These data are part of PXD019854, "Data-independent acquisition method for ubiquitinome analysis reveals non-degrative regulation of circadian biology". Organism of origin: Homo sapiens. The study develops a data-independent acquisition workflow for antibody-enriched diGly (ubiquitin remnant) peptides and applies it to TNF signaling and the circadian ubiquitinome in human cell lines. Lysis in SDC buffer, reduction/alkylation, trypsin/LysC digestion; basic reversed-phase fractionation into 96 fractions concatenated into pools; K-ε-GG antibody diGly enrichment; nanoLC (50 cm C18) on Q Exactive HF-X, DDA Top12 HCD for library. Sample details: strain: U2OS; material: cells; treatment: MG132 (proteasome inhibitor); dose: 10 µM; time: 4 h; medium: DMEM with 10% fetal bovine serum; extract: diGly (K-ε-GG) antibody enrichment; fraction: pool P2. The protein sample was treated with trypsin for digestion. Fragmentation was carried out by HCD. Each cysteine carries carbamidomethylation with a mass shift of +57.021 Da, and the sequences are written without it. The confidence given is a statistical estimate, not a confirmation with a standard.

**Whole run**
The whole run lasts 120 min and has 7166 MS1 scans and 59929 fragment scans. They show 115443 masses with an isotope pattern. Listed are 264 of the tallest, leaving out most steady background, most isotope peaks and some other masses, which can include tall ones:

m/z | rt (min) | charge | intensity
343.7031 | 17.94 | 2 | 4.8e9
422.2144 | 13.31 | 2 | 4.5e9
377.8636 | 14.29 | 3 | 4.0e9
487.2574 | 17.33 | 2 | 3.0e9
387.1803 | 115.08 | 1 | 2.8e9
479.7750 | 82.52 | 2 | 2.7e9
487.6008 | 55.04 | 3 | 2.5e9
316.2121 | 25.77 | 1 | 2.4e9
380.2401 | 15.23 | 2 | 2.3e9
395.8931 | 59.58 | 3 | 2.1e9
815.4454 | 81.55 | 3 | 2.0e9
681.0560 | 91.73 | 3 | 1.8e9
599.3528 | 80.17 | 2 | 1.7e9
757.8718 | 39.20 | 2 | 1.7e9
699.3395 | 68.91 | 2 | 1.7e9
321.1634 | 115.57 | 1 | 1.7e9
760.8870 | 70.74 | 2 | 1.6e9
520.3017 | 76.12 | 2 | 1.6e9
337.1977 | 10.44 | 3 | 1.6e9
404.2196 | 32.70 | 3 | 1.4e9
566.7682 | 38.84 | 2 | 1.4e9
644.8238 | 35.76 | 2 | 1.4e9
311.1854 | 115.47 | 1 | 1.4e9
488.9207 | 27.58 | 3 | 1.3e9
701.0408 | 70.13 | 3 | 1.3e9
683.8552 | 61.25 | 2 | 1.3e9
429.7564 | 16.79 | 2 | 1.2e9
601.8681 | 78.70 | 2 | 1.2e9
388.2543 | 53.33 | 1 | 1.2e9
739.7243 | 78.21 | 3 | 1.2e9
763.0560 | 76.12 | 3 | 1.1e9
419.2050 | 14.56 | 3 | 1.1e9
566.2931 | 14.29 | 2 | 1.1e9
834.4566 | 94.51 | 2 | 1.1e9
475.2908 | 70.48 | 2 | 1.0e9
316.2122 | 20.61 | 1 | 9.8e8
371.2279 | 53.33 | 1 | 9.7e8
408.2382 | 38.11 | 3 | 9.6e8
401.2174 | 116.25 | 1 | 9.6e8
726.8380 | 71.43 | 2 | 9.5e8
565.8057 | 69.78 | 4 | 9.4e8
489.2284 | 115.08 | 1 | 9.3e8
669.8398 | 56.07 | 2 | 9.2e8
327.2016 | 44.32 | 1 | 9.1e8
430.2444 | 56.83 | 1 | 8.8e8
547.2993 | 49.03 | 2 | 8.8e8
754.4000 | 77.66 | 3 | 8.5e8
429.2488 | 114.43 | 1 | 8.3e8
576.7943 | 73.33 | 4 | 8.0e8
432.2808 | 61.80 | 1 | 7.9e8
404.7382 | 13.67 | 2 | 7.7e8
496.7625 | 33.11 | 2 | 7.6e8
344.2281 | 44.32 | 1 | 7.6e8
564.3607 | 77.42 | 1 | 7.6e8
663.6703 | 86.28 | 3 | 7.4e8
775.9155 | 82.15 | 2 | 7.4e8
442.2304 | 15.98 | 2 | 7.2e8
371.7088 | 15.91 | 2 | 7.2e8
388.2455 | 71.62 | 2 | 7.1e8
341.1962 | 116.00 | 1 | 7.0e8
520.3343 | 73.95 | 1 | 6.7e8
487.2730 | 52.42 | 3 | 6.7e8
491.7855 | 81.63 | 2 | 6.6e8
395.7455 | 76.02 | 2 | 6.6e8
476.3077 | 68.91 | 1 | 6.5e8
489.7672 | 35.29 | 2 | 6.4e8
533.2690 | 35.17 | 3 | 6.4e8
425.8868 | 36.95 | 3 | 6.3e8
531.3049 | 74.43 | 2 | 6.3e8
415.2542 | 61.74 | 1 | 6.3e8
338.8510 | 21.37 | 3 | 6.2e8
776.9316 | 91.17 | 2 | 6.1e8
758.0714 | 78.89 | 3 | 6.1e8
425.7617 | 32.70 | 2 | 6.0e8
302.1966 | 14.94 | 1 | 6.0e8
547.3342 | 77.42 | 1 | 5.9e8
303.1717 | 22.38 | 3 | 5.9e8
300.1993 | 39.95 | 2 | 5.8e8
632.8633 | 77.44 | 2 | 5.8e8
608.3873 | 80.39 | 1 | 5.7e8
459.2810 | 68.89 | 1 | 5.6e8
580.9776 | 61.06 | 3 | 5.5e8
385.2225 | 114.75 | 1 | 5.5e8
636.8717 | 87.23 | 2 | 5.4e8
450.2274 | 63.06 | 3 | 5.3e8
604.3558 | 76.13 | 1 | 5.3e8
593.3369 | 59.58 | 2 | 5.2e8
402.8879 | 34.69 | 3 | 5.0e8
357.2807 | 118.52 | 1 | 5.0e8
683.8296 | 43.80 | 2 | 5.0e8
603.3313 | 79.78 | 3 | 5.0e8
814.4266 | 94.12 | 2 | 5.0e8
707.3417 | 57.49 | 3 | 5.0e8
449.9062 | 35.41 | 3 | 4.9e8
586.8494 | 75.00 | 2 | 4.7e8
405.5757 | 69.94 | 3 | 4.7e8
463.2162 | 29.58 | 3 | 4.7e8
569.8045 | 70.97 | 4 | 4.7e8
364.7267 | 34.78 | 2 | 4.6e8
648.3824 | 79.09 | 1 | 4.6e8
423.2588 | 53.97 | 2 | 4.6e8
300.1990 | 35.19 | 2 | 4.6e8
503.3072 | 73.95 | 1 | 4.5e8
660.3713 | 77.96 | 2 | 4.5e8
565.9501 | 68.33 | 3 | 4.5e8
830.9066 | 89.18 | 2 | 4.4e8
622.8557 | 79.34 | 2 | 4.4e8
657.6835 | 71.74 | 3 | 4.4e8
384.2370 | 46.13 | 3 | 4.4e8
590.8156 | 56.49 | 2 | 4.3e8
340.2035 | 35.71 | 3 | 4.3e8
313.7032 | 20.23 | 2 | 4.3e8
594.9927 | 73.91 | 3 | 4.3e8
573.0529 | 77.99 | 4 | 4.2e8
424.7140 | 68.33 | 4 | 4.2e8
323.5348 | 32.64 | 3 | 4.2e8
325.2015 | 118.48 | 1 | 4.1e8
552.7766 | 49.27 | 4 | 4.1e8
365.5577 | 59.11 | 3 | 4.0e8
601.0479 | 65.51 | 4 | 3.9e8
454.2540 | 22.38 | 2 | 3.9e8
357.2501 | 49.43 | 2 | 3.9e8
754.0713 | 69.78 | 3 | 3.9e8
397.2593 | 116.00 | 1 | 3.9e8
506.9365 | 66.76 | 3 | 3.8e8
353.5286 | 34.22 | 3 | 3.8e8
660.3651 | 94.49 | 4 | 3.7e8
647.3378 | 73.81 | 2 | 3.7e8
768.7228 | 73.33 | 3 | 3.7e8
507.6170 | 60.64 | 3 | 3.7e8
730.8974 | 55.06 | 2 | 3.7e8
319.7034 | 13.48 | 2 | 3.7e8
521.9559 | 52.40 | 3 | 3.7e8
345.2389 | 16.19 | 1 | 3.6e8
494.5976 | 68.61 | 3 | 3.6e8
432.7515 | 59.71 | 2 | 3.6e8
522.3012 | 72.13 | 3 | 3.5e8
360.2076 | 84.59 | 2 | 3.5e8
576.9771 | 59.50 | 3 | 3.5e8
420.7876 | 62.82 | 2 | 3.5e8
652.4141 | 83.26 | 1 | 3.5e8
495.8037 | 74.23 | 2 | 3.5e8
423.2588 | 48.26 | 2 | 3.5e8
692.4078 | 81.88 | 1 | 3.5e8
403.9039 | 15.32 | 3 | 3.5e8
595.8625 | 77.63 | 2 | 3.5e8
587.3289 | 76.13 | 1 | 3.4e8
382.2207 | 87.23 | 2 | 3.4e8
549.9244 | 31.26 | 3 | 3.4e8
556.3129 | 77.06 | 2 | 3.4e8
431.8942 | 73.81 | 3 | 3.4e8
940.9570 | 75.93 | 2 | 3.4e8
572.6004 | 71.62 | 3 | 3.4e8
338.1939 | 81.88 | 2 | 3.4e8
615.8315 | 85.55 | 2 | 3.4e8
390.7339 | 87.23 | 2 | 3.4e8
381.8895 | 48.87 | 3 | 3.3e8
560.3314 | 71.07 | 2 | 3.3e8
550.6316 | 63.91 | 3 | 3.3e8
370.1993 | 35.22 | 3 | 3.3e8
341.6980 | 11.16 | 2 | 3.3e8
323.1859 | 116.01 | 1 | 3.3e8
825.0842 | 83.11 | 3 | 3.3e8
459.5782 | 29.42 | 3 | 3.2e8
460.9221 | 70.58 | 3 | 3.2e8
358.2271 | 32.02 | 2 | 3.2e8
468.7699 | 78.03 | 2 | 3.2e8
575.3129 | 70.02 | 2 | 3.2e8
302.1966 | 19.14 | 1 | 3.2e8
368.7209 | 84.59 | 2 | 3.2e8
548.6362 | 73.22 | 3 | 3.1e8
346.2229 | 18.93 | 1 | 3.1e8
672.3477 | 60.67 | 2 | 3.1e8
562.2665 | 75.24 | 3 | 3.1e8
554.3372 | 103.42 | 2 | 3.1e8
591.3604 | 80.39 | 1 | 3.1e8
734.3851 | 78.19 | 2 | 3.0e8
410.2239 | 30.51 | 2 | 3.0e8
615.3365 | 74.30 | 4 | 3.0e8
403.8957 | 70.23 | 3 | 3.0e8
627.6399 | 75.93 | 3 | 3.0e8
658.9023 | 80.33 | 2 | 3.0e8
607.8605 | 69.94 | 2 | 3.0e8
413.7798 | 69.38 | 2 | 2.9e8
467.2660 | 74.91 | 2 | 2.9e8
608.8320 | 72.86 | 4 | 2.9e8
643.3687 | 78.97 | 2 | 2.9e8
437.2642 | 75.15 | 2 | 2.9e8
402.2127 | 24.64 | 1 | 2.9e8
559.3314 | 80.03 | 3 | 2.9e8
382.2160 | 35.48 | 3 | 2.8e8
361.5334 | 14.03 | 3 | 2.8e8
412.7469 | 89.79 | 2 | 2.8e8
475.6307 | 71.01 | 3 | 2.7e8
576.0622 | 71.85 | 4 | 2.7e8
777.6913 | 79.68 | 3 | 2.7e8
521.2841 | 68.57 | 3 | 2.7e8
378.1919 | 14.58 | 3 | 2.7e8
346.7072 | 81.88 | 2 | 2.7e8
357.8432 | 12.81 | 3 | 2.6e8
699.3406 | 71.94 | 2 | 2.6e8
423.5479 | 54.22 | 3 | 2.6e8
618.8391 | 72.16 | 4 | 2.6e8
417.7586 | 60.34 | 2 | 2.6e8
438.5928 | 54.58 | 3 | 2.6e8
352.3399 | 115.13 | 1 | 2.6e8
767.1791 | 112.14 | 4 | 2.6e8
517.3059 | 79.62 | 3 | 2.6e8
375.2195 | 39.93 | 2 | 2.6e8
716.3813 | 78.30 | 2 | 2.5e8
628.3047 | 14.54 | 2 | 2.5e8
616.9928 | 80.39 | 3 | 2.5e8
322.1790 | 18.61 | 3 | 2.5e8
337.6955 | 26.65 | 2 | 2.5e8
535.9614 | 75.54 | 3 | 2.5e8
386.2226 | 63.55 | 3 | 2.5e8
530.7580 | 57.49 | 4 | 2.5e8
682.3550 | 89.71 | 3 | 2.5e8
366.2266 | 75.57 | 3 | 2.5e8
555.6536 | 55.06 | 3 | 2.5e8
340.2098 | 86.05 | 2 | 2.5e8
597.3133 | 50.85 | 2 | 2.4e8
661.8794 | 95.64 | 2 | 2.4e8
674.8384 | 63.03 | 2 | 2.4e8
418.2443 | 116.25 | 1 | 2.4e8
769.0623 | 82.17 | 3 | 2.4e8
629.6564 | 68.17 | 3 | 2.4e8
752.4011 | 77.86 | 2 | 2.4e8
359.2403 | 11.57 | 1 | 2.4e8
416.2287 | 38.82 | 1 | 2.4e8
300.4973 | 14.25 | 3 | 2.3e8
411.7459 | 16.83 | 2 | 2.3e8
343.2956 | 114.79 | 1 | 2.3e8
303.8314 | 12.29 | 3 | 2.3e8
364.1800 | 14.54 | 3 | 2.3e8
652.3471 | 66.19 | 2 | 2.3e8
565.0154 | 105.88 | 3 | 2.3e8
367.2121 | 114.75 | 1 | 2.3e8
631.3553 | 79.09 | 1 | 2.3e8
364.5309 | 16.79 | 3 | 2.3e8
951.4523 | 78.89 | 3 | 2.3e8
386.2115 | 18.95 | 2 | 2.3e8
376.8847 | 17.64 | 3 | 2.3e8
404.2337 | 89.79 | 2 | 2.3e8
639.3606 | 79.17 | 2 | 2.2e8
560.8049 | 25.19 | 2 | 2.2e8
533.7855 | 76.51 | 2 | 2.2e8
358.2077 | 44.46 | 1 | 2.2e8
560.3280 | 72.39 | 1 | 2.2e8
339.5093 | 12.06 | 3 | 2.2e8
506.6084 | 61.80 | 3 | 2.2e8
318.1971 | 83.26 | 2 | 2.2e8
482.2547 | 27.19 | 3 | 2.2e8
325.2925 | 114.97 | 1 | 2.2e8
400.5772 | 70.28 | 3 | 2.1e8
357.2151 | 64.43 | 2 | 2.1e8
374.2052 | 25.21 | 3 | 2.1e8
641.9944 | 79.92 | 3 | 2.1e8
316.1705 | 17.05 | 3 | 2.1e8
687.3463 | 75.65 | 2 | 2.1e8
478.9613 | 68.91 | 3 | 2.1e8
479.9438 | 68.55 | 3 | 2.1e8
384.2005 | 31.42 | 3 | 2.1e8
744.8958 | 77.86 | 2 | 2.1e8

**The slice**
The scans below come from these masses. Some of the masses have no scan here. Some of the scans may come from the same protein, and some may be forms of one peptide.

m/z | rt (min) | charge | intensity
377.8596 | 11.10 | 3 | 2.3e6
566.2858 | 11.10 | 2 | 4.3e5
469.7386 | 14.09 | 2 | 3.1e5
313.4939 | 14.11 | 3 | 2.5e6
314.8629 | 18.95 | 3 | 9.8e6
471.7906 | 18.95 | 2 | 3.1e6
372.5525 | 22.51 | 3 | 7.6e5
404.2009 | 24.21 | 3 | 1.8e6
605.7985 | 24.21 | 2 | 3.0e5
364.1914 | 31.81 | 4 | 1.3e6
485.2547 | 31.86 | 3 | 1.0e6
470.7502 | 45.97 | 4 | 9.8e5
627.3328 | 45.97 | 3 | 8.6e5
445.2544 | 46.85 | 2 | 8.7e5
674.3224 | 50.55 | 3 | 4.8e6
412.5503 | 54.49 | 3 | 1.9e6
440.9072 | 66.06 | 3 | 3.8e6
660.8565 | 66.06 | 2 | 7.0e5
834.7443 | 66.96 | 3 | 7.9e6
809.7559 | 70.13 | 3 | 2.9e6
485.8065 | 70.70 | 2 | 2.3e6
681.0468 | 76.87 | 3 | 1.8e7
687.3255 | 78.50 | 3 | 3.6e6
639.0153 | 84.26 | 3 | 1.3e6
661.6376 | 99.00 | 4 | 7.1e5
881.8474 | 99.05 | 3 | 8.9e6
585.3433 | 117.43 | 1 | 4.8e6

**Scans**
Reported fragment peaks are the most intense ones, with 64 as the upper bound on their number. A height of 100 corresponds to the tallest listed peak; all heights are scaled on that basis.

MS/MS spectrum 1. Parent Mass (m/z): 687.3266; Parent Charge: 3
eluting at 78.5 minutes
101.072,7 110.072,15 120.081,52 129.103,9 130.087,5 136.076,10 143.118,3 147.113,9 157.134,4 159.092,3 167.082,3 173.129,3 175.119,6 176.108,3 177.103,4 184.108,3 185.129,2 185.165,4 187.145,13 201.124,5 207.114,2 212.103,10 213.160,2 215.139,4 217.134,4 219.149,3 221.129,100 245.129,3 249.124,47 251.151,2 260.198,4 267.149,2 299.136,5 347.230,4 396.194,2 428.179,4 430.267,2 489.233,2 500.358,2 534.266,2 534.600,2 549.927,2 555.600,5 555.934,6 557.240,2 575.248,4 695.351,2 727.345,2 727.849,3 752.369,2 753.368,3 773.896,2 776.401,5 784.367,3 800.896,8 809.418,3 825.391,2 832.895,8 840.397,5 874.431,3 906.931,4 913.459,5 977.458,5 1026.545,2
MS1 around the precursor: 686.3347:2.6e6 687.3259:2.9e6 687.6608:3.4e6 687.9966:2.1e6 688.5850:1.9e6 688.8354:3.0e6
ID: TFFPNSEFLHSCVM(+15.99)SLK - 0.99
Source protein: BRCA1-A complex subunit Abraxas 1 (ABRAXAS1, Q6UWZ7)
Fragment ions: immonium H (110.07), immonium F (120.08), y1-H2O+ (129.10), y1-NH3+ (130.09), y1+ (147.11), internal SL-CO (173.13), internal PN-CO (184.11), internal SL (201.12), internal PN (212.10), internal FP-CO (217.13), a2+ (221.13), internal FP (245.13), b2+ (249.12), internal LH (251.15), y2+ (260.20), internal PNS (299.14), y3+ (347.23), b3+ (396.19), internal PNSE (428.18), y4-CH4SO+ (430.27), y8++ (489.23), y14+++ (555.60), y14+++ isotope (555.93), internal PNSEF (575.25), y12-CH4SO++ (695.35), y12++ (727.35), y12++ isotope (727.85), y13-CH4SO++ (752.37), y6+ (753.37), y7-CH4SO+ (776.40), y13++ (784.37), y14-CH4SO++ (800.90), y14++ (832.90), y7+ (840.40), y8-CH4SO+ (913.46), y8+ (977.46), y9-CH4SO+ (1026.55)

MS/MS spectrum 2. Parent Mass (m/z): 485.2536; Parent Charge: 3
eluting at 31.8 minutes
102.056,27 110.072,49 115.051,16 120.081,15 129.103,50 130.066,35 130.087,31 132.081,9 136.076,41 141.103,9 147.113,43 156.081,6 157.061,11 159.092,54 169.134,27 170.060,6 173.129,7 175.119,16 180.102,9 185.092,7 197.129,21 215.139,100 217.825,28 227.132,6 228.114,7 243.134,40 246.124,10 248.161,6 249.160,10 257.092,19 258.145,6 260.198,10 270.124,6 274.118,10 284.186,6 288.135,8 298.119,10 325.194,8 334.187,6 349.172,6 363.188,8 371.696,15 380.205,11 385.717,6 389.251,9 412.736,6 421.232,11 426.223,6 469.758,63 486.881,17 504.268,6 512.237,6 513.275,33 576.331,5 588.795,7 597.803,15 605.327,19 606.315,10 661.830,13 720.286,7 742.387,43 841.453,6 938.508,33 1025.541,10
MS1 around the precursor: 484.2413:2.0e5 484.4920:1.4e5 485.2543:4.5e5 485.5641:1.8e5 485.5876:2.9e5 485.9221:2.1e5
ID: LEWSPVHK(+114.04)SEK - 0.99
Source protein: V-type proton ATPase subunit H (ATP6V1H, Q9UI12)
Fragment ions: immonium E (102.06), immonium H (110.07), y1-H2O+ (129.10), y1-NH3+ (130.09), y1+ (147.11), immonium W (159.09), internal PV-CO (169.13), internal SP (185.09), internal PV (197.13), a2+ (215.14), b2+ (243.13), internal WS-CO (246.12), y2-H2O+ (258.15), internal WS (274.12), internal PVH (334.19), y3+ (363.19), y5++ (371.70), internal HK(+114.04) (380.21), y6++ (421.23), y7++ (469.76), y8-H2O++ (504.27), y8++ (513.28), internal PVHK(+114.04) (576.33), y9-NH3++ (597.80), y4+ (605.33), y9++ (606.32), y10-H2O++ (661.83), y5+ (742.39), y6+ (841.45), y7+ (938.51), y8+ (1025.54)

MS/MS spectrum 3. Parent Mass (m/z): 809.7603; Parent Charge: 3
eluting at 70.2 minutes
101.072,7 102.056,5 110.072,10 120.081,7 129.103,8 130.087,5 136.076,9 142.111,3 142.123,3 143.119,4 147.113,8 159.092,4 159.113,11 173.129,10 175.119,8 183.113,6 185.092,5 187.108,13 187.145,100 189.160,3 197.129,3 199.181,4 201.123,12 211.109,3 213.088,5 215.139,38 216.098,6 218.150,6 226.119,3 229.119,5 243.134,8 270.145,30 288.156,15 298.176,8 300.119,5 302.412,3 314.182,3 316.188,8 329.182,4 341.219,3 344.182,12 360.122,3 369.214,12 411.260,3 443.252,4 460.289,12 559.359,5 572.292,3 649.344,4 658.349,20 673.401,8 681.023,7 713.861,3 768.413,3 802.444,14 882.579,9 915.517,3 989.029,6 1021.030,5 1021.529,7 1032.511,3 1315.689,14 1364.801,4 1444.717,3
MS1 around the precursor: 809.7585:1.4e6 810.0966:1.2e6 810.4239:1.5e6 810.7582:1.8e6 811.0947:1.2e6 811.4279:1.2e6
ID: SVTVPDM(+15.99)TESPTFHPLLK(+114.04)AVK - 0.85 / something else - 0.15
Source protein: Ectopic P granules protein 5 homolog (EPG5, Q9HCE0)
Fragment ions: immonium E (102.06), immonium H (110.07), immonium F (120.08), y1-H2O+ (129.10), y1-NH3+ (130.09), y1+ (147.11), y3++ (159.11), b2+ (187.11), b3-H2O+ (270.15), b3+ (288.16), internal TVP (298.18), internal PDM(+15.99) (360.12), b4-H2O+ (369.21), y4+ (559.36), y7+ (882.58), y17-CH4SO++ (989.03), y17++ (1021.03), y17++ isotope (1021.53), y11+ (1364.80)

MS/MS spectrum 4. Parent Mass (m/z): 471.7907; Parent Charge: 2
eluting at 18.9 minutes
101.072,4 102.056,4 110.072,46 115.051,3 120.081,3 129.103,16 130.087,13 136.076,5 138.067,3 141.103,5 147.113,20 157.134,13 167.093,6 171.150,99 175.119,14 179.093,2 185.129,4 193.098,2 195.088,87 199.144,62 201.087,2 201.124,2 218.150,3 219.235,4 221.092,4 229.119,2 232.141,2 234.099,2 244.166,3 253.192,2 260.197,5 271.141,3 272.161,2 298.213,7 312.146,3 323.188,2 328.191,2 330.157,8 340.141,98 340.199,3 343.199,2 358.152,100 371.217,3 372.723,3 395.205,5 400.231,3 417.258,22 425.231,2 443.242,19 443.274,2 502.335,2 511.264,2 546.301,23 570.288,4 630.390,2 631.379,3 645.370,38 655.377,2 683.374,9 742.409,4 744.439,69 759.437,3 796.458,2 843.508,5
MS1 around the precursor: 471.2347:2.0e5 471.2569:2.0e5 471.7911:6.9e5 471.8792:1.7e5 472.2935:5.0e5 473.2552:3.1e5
ID: VVVVEK(+114.04)R - 0.99
Source protein: [F-actin]-monooxygenase MICAL2 (MICAL2, O94851)
Fragment ions: immonium E (102.06), a2+ (171.15), y1+ (175.12), b2+ (199.14), b3+ (298.21), y4++ (323.19), y5++ (372.72), y2-NH3+ (400.23), y2+ (417.26), y3+ (546.30), y4+ (645.37), y5+ (744.44), y6+ (843.51)

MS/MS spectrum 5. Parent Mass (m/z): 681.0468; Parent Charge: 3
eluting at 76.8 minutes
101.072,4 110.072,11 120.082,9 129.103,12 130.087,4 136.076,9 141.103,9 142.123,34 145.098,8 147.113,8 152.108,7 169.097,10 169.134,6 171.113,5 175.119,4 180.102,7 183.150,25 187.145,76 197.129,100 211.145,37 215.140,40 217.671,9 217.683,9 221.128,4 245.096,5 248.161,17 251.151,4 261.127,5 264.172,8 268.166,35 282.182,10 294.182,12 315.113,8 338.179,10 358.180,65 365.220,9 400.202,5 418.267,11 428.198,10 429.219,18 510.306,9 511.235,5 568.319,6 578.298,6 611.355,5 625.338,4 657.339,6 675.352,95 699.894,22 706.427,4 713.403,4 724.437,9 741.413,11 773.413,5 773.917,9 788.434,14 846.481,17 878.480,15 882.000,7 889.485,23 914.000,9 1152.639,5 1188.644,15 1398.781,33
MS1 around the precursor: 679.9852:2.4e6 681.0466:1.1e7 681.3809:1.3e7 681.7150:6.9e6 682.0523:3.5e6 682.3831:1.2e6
ID: ITAPLM(+15.99)PLGK(+114.04)TLPCGLTK - 0.99
Source protein: Laminin subunit gamma-2 (LAMC2, Q13753)
Fragment ions: y1-H2O+ (129.10), y1-NH3+ (130.09), internal AP-CO (141.10), y1+ (147.11), internal AP (169.10), internal LG (171.11), internal PL-CO (183.15), a2+ (187.15), b2-H2O+ (197.13), internal PL (211.15), b2+ (215.14), internal M(+15.99)P (245.10), y2+ (248.16), internal LM(+15.99) (261.13), b3-H2O+ (268.17), internal APL (282.18), internal PCG (315.11), y6++ (338.18), internal PLM(+15.99) (358.18), b4-H2O+ (365.22), y4+ (418.27), internal LPCG (428.20), internal APLM(+15.99) (429.22), internal PLGK(+114.04) (510.31), b10-NH3++ (568.32), y5+ (578.30), internal PLGK(+114.04)T (611.36), b6-H2O+ (625.34), y6-H2O+ (657.34), y6+ (675.35), y12++ (699.89), internal PLGK(+114.04)TL (724.44), y13-CH4SO++ (741.41), y13++ (773.41), y13++ isotope (773.92), y7+ (788.43), y15-CH4SO++ (846.48), y15++ (878.48), y16-CH4SO++ (882.00), y8+ (889.49), y16++ (914.00), b10+ (1152.64), y10+ (1188.64), y12+ (1398.78)

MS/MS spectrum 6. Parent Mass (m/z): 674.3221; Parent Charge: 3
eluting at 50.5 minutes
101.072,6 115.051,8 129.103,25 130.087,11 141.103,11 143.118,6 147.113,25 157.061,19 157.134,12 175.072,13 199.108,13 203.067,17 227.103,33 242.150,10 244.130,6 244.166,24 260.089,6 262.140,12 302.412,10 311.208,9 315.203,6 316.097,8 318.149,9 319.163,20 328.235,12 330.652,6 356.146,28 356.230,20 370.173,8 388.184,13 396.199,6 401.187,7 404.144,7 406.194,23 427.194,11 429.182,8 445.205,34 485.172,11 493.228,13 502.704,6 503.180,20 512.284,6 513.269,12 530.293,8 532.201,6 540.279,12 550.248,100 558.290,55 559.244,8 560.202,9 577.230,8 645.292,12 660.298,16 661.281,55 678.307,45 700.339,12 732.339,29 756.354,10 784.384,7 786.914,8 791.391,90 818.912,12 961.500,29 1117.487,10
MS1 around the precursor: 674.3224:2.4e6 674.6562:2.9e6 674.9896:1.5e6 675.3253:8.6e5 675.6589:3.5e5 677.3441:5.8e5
ID: SDK(+114.04)LPEEM(+15.99)GLLQGSSGDK - 0.99
Source protein: Cell surface glycoprotein MUC18 (MCAM, P43121)
Fragment ions: immonium Q (101.07), y1-H2O+ (129.10), y1-NH3+ (130.09), y1+ (147.11), a2+ (175.07), internal PE-CO (199.11), b2+ (203.07), internal PE (227.10), internal LQ (242.15), y2-H2O+ (244.13), internal SGD (260.09), y2+ (262.14), internal M(+15.99)GL (318.15), y3+ (319.16), internal K(+114.04)L-CO (328.24), y7-H2O++ (330.65), internal PEE (356.15), internal K(+114.04)L (356.23), y4-H2O+ (388.18), y8++ (396.20), y4+ (406.19), b3-H2O+ (427.19), b3+ (445.21), y5+ (493.23), internal PEEM(+15.99) (503.18), a4+ (530.29), b4-H2O+ (540.28), y6+ (550.25), b4+ (558.29), b9++ (559.24), internal PEEM(+15.99)G (560.20), y7-H2O+ (660.30), y7-NH3+ (661.28), y7+ (678.31), y14-CH4SO++ (700.34), y14++ (732.34), b13-NH3++ (756.35), b6+ (784.38), y8+ (791.39), y10+ (961.50), b9+ (1117.49)

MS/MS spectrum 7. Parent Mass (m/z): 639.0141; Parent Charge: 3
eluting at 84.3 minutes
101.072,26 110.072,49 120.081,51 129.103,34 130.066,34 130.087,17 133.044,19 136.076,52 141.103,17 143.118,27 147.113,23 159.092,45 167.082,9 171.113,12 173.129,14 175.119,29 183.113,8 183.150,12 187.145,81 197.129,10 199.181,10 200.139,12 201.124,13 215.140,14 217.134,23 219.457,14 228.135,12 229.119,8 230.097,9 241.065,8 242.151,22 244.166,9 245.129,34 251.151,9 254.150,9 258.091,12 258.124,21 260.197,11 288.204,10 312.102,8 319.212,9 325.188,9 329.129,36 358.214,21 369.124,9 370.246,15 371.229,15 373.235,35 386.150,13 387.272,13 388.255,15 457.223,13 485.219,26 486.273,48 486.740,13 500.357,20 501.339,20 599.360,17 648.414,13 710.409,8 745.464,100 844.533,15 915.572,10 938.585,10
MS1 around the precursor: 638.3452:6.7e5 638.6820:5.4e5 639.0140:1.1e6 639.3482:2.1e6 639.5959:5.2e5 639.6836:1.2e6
ID: CPAGVSK(+114.04)WAVPFIQIK - 0.99
Source protein: Ectopic P granules protein 5 homolog (EPG5, Q9HCE0)
Fragment ions: immonium Q (101.07), immonium F (120.08), y1-H2O+ (129.10), y1-NH3+ (130.09), a1+ (133.04), y1+ (147.11), immonium W (159.09), internal AGV (228.14), a2+ (230.10), b2+ (258.09), y2+ (260.20), internal PAGV (325.19), b3+ (329.13), internal PFI (358.21), y3-H2O+ (370.25), y3-NH3+ (371.23), y6++ (373.24), b4+ (386.15), y3+ (388.26), a5+ (457.22), b5+ (485.22), internal PFIQ (486.27), y4+ (501.34), internal PFIQI (599.36), y5+ (648.41), y6+ (745.46), y7+ (844.53), y8+ (915.57)

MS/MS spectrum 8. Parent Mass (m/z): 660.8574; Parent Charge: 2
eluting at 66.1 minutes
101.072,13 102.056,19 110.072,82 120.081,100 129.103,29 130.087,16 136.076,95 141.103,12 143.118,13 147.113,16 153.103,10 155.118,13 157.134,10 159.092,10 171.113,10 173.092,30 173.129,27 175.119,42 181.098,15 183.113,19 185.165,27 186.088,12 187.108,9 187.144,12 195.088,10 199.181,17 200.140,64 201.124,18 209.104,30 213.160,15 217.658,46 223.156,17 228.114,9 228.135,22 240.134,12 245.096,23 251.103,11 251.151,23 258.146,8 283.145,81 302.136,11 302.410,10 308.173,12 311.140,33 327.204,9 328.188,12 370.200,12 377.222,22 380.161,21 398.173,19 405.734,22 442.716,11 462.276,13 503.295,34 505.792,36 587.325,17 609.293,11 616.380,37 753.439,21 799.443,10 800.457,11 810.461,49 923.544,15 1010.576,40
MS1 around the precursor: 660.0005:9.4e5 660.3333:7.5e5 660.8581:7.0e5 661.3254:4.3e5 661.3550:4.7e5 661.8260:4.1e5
ID: FYSLGHLSIQR - 0.99
Source protein: Vang-like protein 1 (VANGL1, Q8TAA9)
Fragment ions: immonium Q (101.07), immonium H (110.07), immonium F (120.08), immonium Y (136.08), internal LG-CO (143.12), internal LG (171.11), internal SL-CO (173.13), y1+ (175.12), internal SL-H2O (183.11), internal GH (195.09), internal SL (201.12), internal HL-CO (223.16), internal SLG-H2O (240.13), internal YS (251.10), internal HL (251.15), internal SLG (258.15), a2+ (283.15), internal LGH (308.17), b2+ (311.14), y6++ (377.22), b3-H2O+ (380.16), b3+ (398.17), y7++ (405.73), y8++ (462.28), y4+ (503.30), y9++ (505.79), y10++ (587.33), y5+ (616.38), y6+ (753.44), y7+ (810.46), y8+ (923.54), y9+ (1010.58)

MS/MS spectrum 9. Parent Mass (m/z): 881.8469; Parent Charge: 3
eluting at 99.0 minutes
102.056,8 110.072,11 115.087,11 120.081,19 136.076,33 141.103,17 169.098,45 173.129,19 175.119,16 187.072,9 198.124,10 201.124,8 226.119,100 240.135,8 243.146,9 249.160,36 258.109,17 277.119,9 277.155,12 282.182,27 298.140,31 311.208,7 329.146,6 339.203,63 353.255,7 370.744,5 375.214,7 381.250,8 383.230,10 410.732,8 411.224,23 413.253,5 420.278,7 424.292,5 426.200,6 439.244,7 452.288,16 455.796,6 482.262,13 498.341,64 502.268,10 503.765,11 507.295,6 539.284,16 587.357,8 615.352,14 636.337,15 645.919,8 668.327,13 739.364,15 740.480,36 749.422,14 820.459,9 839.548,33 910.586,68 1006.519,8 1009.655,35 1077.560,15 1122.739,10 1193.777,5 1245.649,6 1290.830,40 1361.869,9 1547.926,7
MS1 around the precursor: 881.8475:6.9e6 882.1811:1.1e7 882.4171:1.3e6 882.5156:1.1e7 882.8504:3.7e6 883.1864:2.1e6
ID: LYPQLPAEIAGEAPALVAVK(+114.04)PLLR - 0.99
Source protein: Ectopic P granules protein 5 homolog (EPG5, Q9HCE0)
Fragment ions: immonium E (102.06), immonium Y (136.08), y1+ (175.12), internal APA (240.14), a2+ (249.16), internal AGE (258.11), b2+ (277.16), internal LPA (282.18), internal PAE (298.14), internal AGEA (329.15), internal PQL (339.20), y5++ (370.74), internal PALV (381.25), internal LPAE (411.22), internal AVK(+114.04) (413.25), y6++ (420.28), internal PALVA (452.29), y7++ (455.80), internal PAEIA (482.26), y4+ (498.34), b4+ (502.27), internal PQLPA (507.30), internal PAEIAG (539.28), a5+ (587.36), b5+ (615.35), internal PQLPAE (636.34), y11++ (645.92), y5+ (740.48), y6+ (839.55), y7+ (910.59), y8+ (1009.66), y9+ (1122.74), y10+ (1193.78), y11+ (1290.83), y12+ (1361.87), y14+ (1547.93)

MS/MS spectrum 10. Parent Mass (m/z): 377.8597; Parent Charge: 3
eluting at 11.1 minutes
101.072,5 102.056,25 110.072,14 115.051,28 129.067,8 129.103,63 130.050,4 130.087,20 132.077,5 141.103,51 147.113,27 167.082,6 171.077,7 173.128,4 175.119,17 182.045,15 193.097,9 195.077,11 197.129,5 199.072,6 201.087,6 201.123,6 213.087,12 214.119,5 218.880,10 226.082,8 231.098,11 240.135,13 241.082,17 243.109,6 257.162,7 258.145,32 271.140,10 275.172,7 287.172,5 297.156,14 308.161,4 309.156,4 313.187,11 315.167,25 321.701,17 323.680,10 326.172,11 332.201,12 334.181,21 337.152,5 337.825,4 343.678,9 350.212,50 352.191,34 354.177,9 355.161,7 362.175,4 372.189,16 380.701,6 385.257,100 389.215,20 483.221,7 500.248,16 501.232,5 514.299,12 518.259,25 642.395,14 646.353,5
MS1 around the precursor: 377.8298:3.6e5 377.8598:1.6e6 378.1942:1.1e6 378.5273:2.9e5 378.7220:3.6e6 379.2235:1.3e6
ID: EEIK(+114.04)ENQK - 0.99
Source protein: UDP-glucose:glycoprotein glucosyltransferase 2 (UGGT2, Q9NYU1)
Fragment ions: immonium Q (101.07), a1+ (102.06), y1-H2O+ (129.10), y1-NH3+ (130.09), y1+ (147.11), a2+ (231.10), b2-H2O+ (241.08), y2-H2O+ (257.16), y2-NH3+ (258.15), y2+ (275.17), y5++ (380.70), y3+ (389.22), y4-H2O+ (500.25), y4-NH3+ (501.23), y4+ (518.26)

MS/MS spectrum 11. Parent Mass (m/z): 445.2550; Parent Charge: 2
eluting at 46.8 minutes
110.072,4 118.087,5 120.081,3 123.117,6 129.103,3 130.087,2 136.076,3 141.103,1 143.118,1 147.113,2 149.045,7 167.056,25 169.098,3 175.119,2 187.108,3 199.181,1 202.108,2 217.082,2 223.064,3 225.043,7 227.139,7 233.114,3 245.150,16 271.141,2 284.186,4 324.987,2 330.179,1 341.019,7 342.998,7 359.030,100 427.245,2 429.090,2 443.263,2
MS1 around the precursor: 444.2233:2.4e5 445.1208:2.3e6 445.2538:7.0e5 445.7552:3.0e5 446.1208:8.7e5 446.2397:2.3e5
ID: SK(+114.04)LLTDV - 0.60 / something else - 0.40
Source protein: Potassium voltage-gated channel subfamily A member 1 (KCNA1, Q09470), if the peptide is right
Fragment ions: y1+ (118.09), y2+ (233.11), b2+ (330.18), b3+ (443.26)

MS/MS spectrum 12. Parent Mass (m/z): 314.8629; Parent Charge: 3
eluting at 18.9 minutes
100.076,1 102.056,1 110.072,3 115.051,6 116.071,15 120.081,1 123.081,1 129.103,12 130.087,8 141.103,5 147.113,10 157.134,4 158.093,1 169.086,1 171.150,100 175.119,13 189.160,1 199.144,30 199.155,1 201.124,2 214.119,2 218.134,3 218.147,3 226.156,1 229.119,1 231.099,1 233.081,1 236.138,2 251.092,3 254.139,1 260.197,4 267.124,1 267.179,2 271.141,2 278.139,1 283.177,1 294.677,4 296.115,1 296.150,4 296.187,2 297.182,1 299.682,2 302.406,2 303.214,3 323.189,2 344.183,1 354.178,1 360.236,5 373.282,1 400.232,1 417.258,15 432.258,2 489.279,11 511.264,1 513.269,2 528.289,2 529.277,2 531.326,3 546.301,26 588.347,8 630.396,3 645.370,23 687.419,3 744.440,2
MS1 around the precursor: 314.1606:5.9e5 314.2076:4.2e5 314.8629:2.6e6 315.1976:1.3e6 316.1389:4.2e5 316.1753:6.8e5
Same neutral mass as scan 4, in a different charge state and at about the same time. The peaks in common include scan 4's b2+, y1+, y2+, y3+, y4+, y4++ and y5+.
ID: VVVVEK(+114.04)R - 0.99
Source protein: [F-actin]-monooxygenase MICAL2 (MICAL2, O94851)
Fragment ions: immonium E (102.06), y1-NH3+ (158.09), a2+ (171.15), y1+ (175.12), b2+ (199.14), internal VE-CO (201.12), internal VE (229.12), y4++ (323.19), y2-NH3+ (400.23), y2+ (417.26), y3-H2O+ (528.29), y3-NH3+ (529.28), y3+ (546.30), y4+ (645.37), y5+ (744.44)

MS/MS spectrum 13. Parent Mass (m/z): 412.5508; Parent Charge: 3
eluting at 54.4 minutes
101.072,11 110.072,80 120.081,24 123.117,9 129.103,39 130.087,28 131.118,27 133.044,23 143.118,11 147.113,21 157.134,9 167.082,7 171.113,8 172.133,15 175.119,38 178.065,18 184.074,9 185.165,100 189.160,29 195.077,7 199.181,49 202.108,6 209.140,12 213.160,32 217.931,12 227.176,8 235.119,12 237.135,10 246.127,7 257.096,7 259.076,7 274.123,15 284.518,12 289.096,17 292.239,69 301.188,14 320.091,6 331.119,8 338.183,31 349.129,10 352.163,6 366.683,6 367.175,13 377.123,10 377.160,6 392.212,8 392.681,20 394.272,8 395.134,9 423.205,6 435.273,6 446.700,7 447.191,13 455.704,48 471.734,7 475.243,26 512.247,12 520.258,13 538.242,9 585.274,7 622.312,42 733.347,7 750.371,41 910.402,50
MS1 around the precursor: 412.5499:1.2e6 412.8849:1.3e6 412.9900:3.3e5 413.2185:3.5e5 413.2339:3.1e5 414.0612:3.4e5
ID: VLICQFHYR - 0.99
Source protein: Interleukin-27 receptor subunit alpha (IL27RA, Q6UWB1)
Fragment ions: immonium Q (101.07), immonium H (110.07), immonium F (120.08), immonium C(cam) (133.04), y1+ (175.12), a2+ (185.17), internal LI-CO (199.18), b2+ (213.16), internal LI (227.18), internal IC-CO (246.13), internal IC (274.12), internal CQ (289.10), y2+ (338.18), y5-NH3++ (367.18), y6-NH3++ (447.19), y6++ (455.70), y3+ (475.24), y7++ (512.25), y4+ (622.31), y5-NH3+ (733.35), y5+ (750.37), y6+ (910.40)

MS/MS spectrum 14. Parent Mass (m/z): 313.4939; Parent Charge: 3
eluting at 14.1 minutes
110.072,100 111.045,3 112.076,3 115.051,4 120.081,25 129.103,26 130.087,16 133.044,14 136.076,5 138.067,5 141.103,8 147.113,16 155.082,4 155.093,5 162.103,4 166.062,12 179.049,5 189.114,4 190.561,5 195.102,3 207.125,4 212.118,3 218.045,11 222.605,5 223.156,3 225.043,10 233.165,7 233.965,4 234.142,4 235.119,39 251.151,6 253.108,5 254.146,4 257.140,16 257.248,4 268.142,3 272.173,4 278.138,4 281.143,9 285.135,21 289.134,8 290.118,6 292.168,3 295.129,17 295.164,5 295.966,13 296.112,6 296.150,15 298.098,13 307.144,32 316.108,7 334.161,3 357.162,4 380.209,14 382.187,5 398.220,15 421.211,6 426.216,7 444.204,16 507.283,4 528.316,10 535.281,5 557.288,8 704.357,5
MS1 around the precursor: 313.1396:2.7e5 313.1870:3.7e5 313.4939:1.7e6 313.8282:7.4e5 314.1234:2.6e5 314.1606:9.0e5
ID: PHFIHCK - 0.99
Source protein: [F-actin]-monooxygenase MICAL2 (MICAL2, O94851)
Fragment ions: immonium H (110.07), immonium F (120.08), y1-H2O+ (129.10), y1-NH3+ (130.09), immonium C(cam) (133.04), y1+ (147.11), a2+ (207.13), y3++ (222.61), internal IH-CO (223.16), b2+ (235.12), internal IH (251.15), internal HF-CO (257.14), y6+++ (281.14), internal HF (285.14), y2-H2O+ (289.13), y2-NH3+ (290.12), internal HC (298.10), y2+ (307.14), b3+ (382.19), internal HFI (398.22), y6++ (421.21), y3+ (444.20), internal HFIH (535.28), y4+ (557.29), y5+ (704.36)

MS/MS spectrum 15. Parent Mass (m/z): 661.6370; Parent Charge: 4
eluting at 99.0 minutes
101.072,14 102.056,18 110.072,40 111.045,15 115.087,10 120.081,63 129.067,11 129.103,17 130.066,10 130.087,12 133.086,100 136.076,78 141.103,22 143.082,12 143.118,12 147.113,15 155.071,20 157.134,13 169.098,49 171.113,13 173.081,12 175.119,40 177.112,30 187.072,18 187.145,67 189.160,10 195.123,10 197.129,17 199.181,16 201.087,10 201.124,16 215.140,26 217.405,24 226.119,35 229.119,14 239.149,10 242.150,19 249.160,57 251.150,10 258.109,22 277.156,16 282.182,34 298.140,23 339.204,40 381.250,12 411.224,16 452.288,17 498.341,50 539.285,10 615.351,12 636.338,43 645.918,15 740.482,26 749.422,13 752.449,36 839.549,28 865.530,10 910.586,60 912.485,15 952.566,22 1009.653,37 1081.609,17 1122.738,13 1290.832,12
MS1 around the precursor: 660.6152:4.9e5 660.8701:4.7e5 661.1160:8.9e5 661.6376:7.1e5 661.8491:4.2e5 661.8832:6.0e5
Same neutral mass as scan 9, at another charge and at about the same time. Recurring here: scan 9's y4+, y5+, y6+, y7+, y8+, y9+, y11+ and y11++.
ID: LYPQLPAEIAGEAPALVAVK(+114.04)PLLR - 0.90
Source protein: Ectopic P granules protein 5 homolog (EPG5, Q9HCE0)
Fragment ions: immonium Q (101.07), immonium E (102.06), immonium Y (136.08), y1+ (175.12), internal IAG (242.15), a2+ (249.16), internal AGE (258.11), b2+ (277.16), internal LPA (282.18), internal PAE (298.14), internal PQL (339.20), internal PALV (381.25), internal LPAE (411.22), internal PALVA (452.29), y4+ (498.34), internal PAEIAG (539.29), b5+ (615.35), internal PQLPAE (636.34), y11++ (645.92), y5+ (740.48), y6+ (839.55), y7+ (910.59), b8+ (912.49), y8+ (1009.65), y9+ (1122.74), y11+ (1290.83)

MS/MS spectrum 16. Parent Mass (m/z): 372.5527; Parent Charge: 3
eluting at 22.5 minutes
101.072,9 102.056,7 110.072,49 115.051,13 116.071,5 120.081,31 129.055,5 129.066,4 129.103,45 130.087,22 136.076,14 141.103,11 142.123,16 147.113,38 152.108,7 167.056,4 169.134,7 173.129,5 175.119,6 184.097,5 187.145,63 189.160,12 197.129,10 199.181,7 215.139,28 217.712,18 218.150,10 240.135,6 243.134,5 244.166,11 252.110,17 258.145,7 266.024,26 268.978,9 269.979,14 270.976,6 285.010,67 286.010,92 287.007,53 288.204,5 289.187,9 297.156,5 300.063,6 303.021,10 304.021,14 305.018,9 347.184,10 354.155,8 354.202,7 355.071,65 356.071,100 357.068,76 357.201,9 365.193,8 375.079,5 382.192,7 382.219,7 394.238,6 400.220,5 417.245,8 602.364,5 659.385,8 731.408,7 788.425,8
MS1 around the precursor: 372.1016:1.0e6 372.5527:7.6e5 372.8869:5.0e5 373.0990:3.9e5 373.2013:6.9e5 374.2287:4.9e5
ID: LTLEK(+114.04)QAAK - 0.99
Source protein: Protein piccolo (PCLO, Q9Y6V0)
Fragment ions: immonium Q (101.07), immonium E (102.06), y1-H2O+ (129.10), y1-NH3+ (130.09), y1+ (147.11), a2+ (187.15), b2-H2O+ (197.13), b2+ (215.14), y2+ (218.15), y3+ (289.19), y4-NH3+ (400.22), y4+ (417.25), y5+ (659.39), y6+ (788.43)

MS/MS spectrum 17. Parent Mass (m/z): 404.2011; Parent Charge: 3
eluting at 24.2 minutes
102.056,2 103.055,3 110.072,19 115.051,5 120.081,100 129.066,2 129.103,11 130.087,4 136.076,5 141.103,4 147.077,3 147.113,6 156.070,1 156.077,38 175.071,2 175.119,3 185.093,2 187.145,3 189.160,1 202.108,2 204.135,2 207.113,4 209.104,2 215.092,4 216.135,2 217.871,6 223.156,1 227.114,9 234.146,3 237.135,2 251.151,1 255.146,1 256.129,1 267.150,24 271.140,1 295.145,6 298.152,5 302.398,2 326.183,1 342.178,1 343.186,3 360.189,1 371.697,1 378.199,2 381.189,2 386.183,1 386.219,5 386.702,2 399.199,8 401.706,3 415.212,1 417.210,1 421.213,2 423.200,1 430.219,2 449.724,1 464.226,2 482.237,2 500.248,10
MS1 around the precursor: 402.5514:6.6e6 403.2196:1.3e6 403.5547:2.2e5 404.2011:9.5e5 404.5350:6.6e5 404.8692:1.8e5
ID: FFSSK(+114.04)TTAAH - 0.99
Source protein: Serine/threonine-protein kinase Nek7 (NEK7, Q8TDX7)
Fragment ions: immonium H (110.07), immonium F (120.08), internal SS-CO (147.08), y1+ (156.08), internal SS (175.07), y2-H2O+ (209.10), y2+ (227.11), a2+ (267.15), b2+ (295.15), y3+ (298.15), y6++ (371.70), y4-H2O+ (381.19), y4+ (399.20), y7++ (415.21), internal SSK(+114.04) (417.21), y8-H2O++ (449.72), y5-H2O+ (482.24), y5+ (500.25)

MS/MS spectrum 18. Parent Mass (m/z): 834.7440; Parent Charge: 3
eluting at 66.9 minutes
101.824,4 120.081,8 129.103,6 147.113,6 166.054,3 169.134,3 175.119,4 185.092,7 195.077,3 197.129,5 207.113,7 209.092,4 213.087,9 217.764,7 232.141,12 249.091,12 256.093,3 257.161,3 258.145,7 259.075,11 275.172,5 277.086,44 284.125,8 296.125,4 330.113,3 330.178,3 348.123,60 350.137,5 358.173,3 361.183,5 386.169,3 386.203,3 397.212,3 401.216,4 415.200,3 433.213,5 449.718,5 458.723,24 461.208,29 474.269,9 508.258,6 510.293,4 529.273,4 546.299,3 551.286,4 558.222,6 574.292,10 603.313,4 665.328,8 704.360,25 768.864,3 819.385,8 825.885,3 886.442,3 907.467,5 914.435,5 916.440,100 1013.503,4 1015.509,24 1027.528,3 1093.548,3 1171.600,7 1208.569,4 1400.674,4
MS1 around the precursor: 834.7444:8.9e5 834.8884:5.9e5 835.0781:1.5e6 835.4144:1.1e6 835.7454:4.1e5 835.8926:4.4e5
ID: M(+15.99)EALISK(+114.04)AQGGDGVVPDTELEGR - 0.99
Source protein: Laminin subunit gamma-2 (LAMC2, Q13753)
Fragment ions: internal VP-CO (169.13), y1+ (175.12), internal VP (197.13), b2-CH4SO+ (213.09), y2+ (232.14), a2+ (249.09), b2-H2O+ (259.08), b2+ (277.09), b3-CH4SO+ (284.13), b3-H2O+ (330.11), internal SK(+114.04) (330.18), b3+ (348.12), y3+ (361.18), b4-CH4SO+ (397.21), internal SK(+114.04)A (401.22), a4+ (433.21), y8-H2O++ (449.72), y8++ (458.72), b4+ (461.21), y4+ (474.27), y9++ (508.26), b5-CH4SO+ (510.29), internal SK(+114.04)AQ (529.27), a5+ (546.30), b5+ (574.29), y5+ (603.31), y6+ (704.36), y7+ (819.39), b7-NH3+ (886.44), y8+ (916.44), y9+ (1015.51), y11+ (1171.60), y14+ (1400.67)

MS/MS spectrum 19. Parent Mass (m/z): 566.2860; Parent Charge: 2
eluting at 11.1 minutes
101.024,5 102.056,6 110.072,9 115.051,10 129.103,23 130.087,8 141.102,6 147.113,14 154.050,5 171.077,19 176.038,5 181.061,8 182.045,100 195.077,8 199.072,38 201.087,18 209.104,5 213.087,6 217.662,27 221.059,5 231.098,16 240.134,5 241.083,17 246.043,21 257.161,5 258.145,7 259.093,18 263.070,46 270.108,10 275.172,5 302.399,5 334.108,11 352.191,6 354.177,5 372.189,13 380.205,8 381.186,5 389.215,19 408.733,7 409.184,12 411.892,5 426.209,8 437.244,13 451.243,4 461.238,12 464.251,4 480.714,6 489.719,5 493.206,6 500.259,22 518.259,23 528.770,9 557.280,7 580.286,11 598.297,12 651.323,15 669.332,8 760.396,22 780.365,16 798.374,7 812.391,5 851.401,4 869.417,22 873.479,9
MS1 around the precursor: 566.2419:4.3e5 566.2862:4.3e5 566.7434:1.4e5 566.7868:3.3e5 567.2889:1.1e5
Same neutral mass as scan 10, in a different charge state and at about the same time. Recurring here: scan 10's y1+, y2+, y3+ and y4+.
ID: EEIK(+114.04)ENQK - 0.99
Source protein: UDP-glucose:glycoprotein glucosyltransferase 2 (UGGT2, Q9NYU1)
Fragment ions: a1+ (102.06), y1-H2O+ (129.10), y1-NH3+ (130.09), y1+ (147.11), a2+ (231.10), b2-H2O+ (241.08), y2-H2O+ (257.16), y2-NH3+ (258.15), b2+ (259.09), y2+ (275.17), y3+ (389.22), y6++ (437.24), y4+ (518.26), prec-H2O++ (557.28), y5+ (760.40), y6+ (873.48)

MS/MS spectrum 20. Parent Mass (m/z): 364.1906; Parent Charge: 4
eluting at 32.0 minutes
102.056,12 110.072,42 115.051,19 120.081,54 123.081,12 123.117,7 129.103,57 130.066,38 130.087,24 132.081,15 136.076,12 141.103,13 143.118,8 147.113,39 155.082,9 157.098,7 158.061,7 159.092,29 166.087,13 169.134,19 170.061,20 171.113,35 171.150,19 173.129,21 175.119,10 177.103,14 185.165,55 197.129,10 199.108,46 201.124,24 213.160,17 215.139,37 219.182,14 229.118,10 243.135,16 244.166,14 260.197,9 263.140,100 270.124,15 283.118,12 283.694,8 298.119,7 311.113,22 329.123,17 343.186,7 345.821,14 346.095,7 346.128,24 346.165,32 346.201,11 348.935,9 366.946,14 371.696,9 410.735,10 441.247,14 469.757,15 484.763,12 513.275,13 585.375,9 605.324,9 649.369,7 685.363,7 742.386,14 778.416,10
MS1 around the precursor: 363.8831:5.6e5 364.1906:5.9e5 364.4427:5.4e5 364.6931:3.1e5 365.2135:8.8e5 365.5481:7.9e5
The same neutral mass as scan 2, in a different charge state and at about the same time. Recurring here: that scan's b2+, y1+, y4+, y5+, y5++, y7++ and y8++.
ID: LEWSPVHK(+114.04)SEK - 0.98
Source protein: V-type proton ATPase subunit H (ATP6V1H, Q9UI12)
Fragment ions: immonium E (102.06), immonium H (110.07), y1-H2O+ (129.10), y1-NH3+ (130.09), y1+ (147.11), immonium W (159.09), a2+ (215.14), b2+ (243.14), y3-NH3+ (346.17), y5++ (371.70), y7++ (469.76), y8++ (513.28), y4+ (605.32), y5+ (742.39)

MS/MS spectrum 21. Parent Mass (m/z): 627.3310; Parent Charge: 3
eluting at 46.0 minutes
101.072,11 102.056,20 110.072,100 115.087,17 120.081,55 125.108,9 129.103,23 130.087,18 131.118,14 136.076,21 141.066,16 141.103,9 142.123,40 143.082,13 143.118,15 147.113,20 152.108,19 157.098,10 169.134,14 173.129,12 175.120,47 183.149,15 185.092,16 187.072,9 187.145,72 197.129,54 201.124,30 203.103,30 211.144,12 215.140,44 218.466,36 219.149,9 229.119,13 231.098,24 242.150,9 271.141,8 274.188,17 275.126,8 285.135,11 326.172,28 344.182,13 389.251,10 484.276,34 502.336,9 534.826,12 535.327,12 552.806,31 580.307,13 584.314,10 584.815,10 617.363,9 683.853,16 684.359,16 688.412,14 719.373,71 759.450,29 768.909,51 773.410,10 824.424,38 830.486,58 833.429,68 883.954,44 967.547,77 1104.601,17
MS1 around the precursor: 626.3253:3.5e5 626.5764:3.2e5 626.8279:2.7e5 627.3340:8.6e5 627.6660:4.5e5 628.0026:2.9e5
ID: LTEVADFHHAASK(+114.04)ALR - 0.99
Source protein: Ectopic P granules protein 5 homolog (EPG5, Q9HCE0)
Fragment ions: immonium E (102.06), immonium H (110.07), internal AA-CO (115.09), immonium F (120.08), internal AA (143.08), y1+ (175.12), internal AD (187.07), a2+ (187.15), b2-H2O+ (197.13), internal EV-CO (201.12), internal TE-CO (203.10), b2+ (215.14), internal EV (229.12), internal TE (231.10), internal HH (275.13), internal FH (285.14), b3-H2O+ (326.17), b3+ (344.18), y8++ (484.28), y9++ (552.81), y11++ (683.85), y11++ isotope (684.36), y5+ (688.41), y12++ (719.37), y6+ (759.45), y13++ (768.91), y14-H2O++ (824.42), y7+ (830.49), y14++ (833.43), y15++ (883.95), y8+ (967.55), y9+ (1104.60)

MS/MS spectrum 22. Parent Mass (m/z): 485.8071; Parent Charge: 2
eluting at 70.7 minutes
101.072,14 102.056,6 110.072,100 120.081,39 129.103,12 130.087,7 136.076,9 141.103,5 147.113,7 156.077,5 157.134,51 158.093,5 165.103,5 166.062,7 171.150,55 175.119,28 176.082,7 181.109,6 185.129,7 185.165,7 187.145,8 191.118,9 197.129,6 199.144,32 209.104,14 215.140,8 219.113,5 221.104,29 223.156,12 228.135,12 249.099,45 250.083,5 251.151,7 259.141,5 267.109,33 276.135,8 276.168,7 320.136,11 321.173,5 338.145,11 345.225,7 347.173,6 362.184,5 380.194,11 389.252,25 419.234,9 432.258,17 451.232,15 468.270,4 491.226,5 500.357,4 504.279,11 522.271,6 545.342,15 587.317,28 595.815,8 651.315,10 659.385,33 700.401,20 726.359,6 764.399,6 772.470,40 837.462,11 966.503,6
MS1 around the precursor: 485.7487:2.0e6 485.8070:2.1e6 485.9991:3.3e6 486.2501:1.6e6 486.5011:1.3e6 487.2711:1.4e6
ID: VVINISGLR - 0.99
Source protein: Potassium voltage-gated channel subfamily A member 1 (KCNA1, Q09470) (or a close relative)
Fragment ions: y1-NH3+ (158.09), a2+ (171.15), y1+ (175.12), b2+ (199.14), y3+ (345.23), y4+ (432.26), y5+ (545.34), y6+ (659.39), y7+ (772.47)
Looks chimeric with: ALEHAFQLEHIM(+15.99)DLTR/4 at m/z 485.75, with b2+ (185.13), y2+ (276.17), y3+ (389.25), b4+ (451.23), y4+ (504.28), b5+ (522.27), y5+ (651.32), y6+ (764.40)

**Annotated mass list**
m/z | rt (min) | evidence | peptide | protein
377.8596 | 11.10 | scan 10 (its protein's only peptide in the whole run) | EEIK(+114.04)ENQK | UGGT2 (rests on one peptide)
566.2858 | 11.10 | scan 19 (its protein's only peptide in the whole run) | EEIK(+114.04)ENQK | UGGT2 (rests on one peptide)
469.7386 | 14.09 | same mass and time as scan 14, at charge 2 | PHFIHCK | MICAL2
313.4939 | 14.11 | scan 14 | PHFIHCK | MICAL2
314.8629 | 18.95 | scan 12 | VVVVEK(+114.04)R | MICAL2
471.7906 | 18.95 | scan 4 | VVVVEK(+114.04)R | MICAL2
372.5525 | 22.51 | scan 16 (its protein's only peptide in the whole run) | LTLEK(+114.04)QAAK | PCLO (rests on one peptide)
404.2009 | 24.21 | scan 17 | FFSSK(+114.04)TTAAH | NEK7
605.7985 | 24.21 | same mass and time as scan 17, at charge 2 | FFSSK(+114.04)TTAAH | NEK7
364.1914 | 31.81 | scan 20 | LEWSPVHK(+114.04)SEK | ATP6V1H
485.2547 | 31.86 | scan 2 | LEWSPVHK(+114.04)SEK | ATP6V1H
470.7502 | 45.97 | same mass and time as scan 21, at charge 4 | LTEVADFHHAASK(+114.04)ALR | EPG5
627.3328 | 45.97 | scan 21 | LTEVADFHHAASK(+114.04)ALR | EPG5
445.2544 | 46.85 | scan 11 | SK(+114.04)LLTDV (uncertain) | KCNA1, if the peptide is right
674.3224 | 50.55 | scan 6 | SDK(+114.04)LPEEM(+15.99)GLLQGSSGDK | MCAM
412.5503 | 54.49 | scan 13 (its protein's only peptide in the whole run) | VLICQFHYR | IL27RA (rests on one peptide)
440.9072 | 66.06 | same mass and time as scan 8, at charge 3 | FYSLGHLSIQR | VANGL1
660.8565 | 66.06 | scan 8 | FYSLGHLSIQR | VANGL1
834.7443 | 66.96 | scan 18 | M(+15.99)EALISK(+114.04)AQGGDGVVPDTELEGR | LAMC2
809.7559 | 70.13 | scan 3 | SVTVPDM(+15.99)TESPTFHPLLK(+114.04)AVK | EPG5
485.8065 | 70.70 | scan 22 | VVINISGLR | KCNA1 (or a close relative)
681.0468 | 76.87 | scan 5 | ITAPLM(+15.99)PLGK(+114.04)TLPCGLTK | LAMC2
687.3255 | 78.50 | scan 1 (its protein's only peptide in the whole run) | TFFPNSEFLHSCVM(+15.99)SLK | ABRAXAS1 (rests on one peptide)
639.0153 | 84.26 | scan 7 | CPAGVSK(+114.04)WAVPFIQIK | EPG5
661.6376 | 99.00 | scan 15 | LYPQLPAEIAGEAPALVAVK(+114.04)PLLR | EPG5
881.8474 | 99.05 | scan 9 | LYPQLPAEIAGEAPALVAVK(+114.04)PLLR | EPG5
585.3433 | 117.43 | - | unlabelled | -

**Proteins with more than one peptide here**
- Scans 3, 7, 9, 15 and 21: 4 peptides of Ectopic P granules protein 5 homolog (EPG5, Q9HCE0). These scans cover residues 215-238, 486-501, 994-1014 and 1356-1371 of its 2579 residues.
- Scans 4, 12 and 14: 2 peptides of [F-actin]-monooxygenase MICAL2 (MICAL2, O94851). These scans cover residues 112-118 and 1054-1060 of its 1957 residues.
- Scans 5 and 18: 2 peptides of Laminin subunit gamma-2 (LAMC2, Q13753). These scans cover residues 296-313 and 630-652 of its 1193 residues.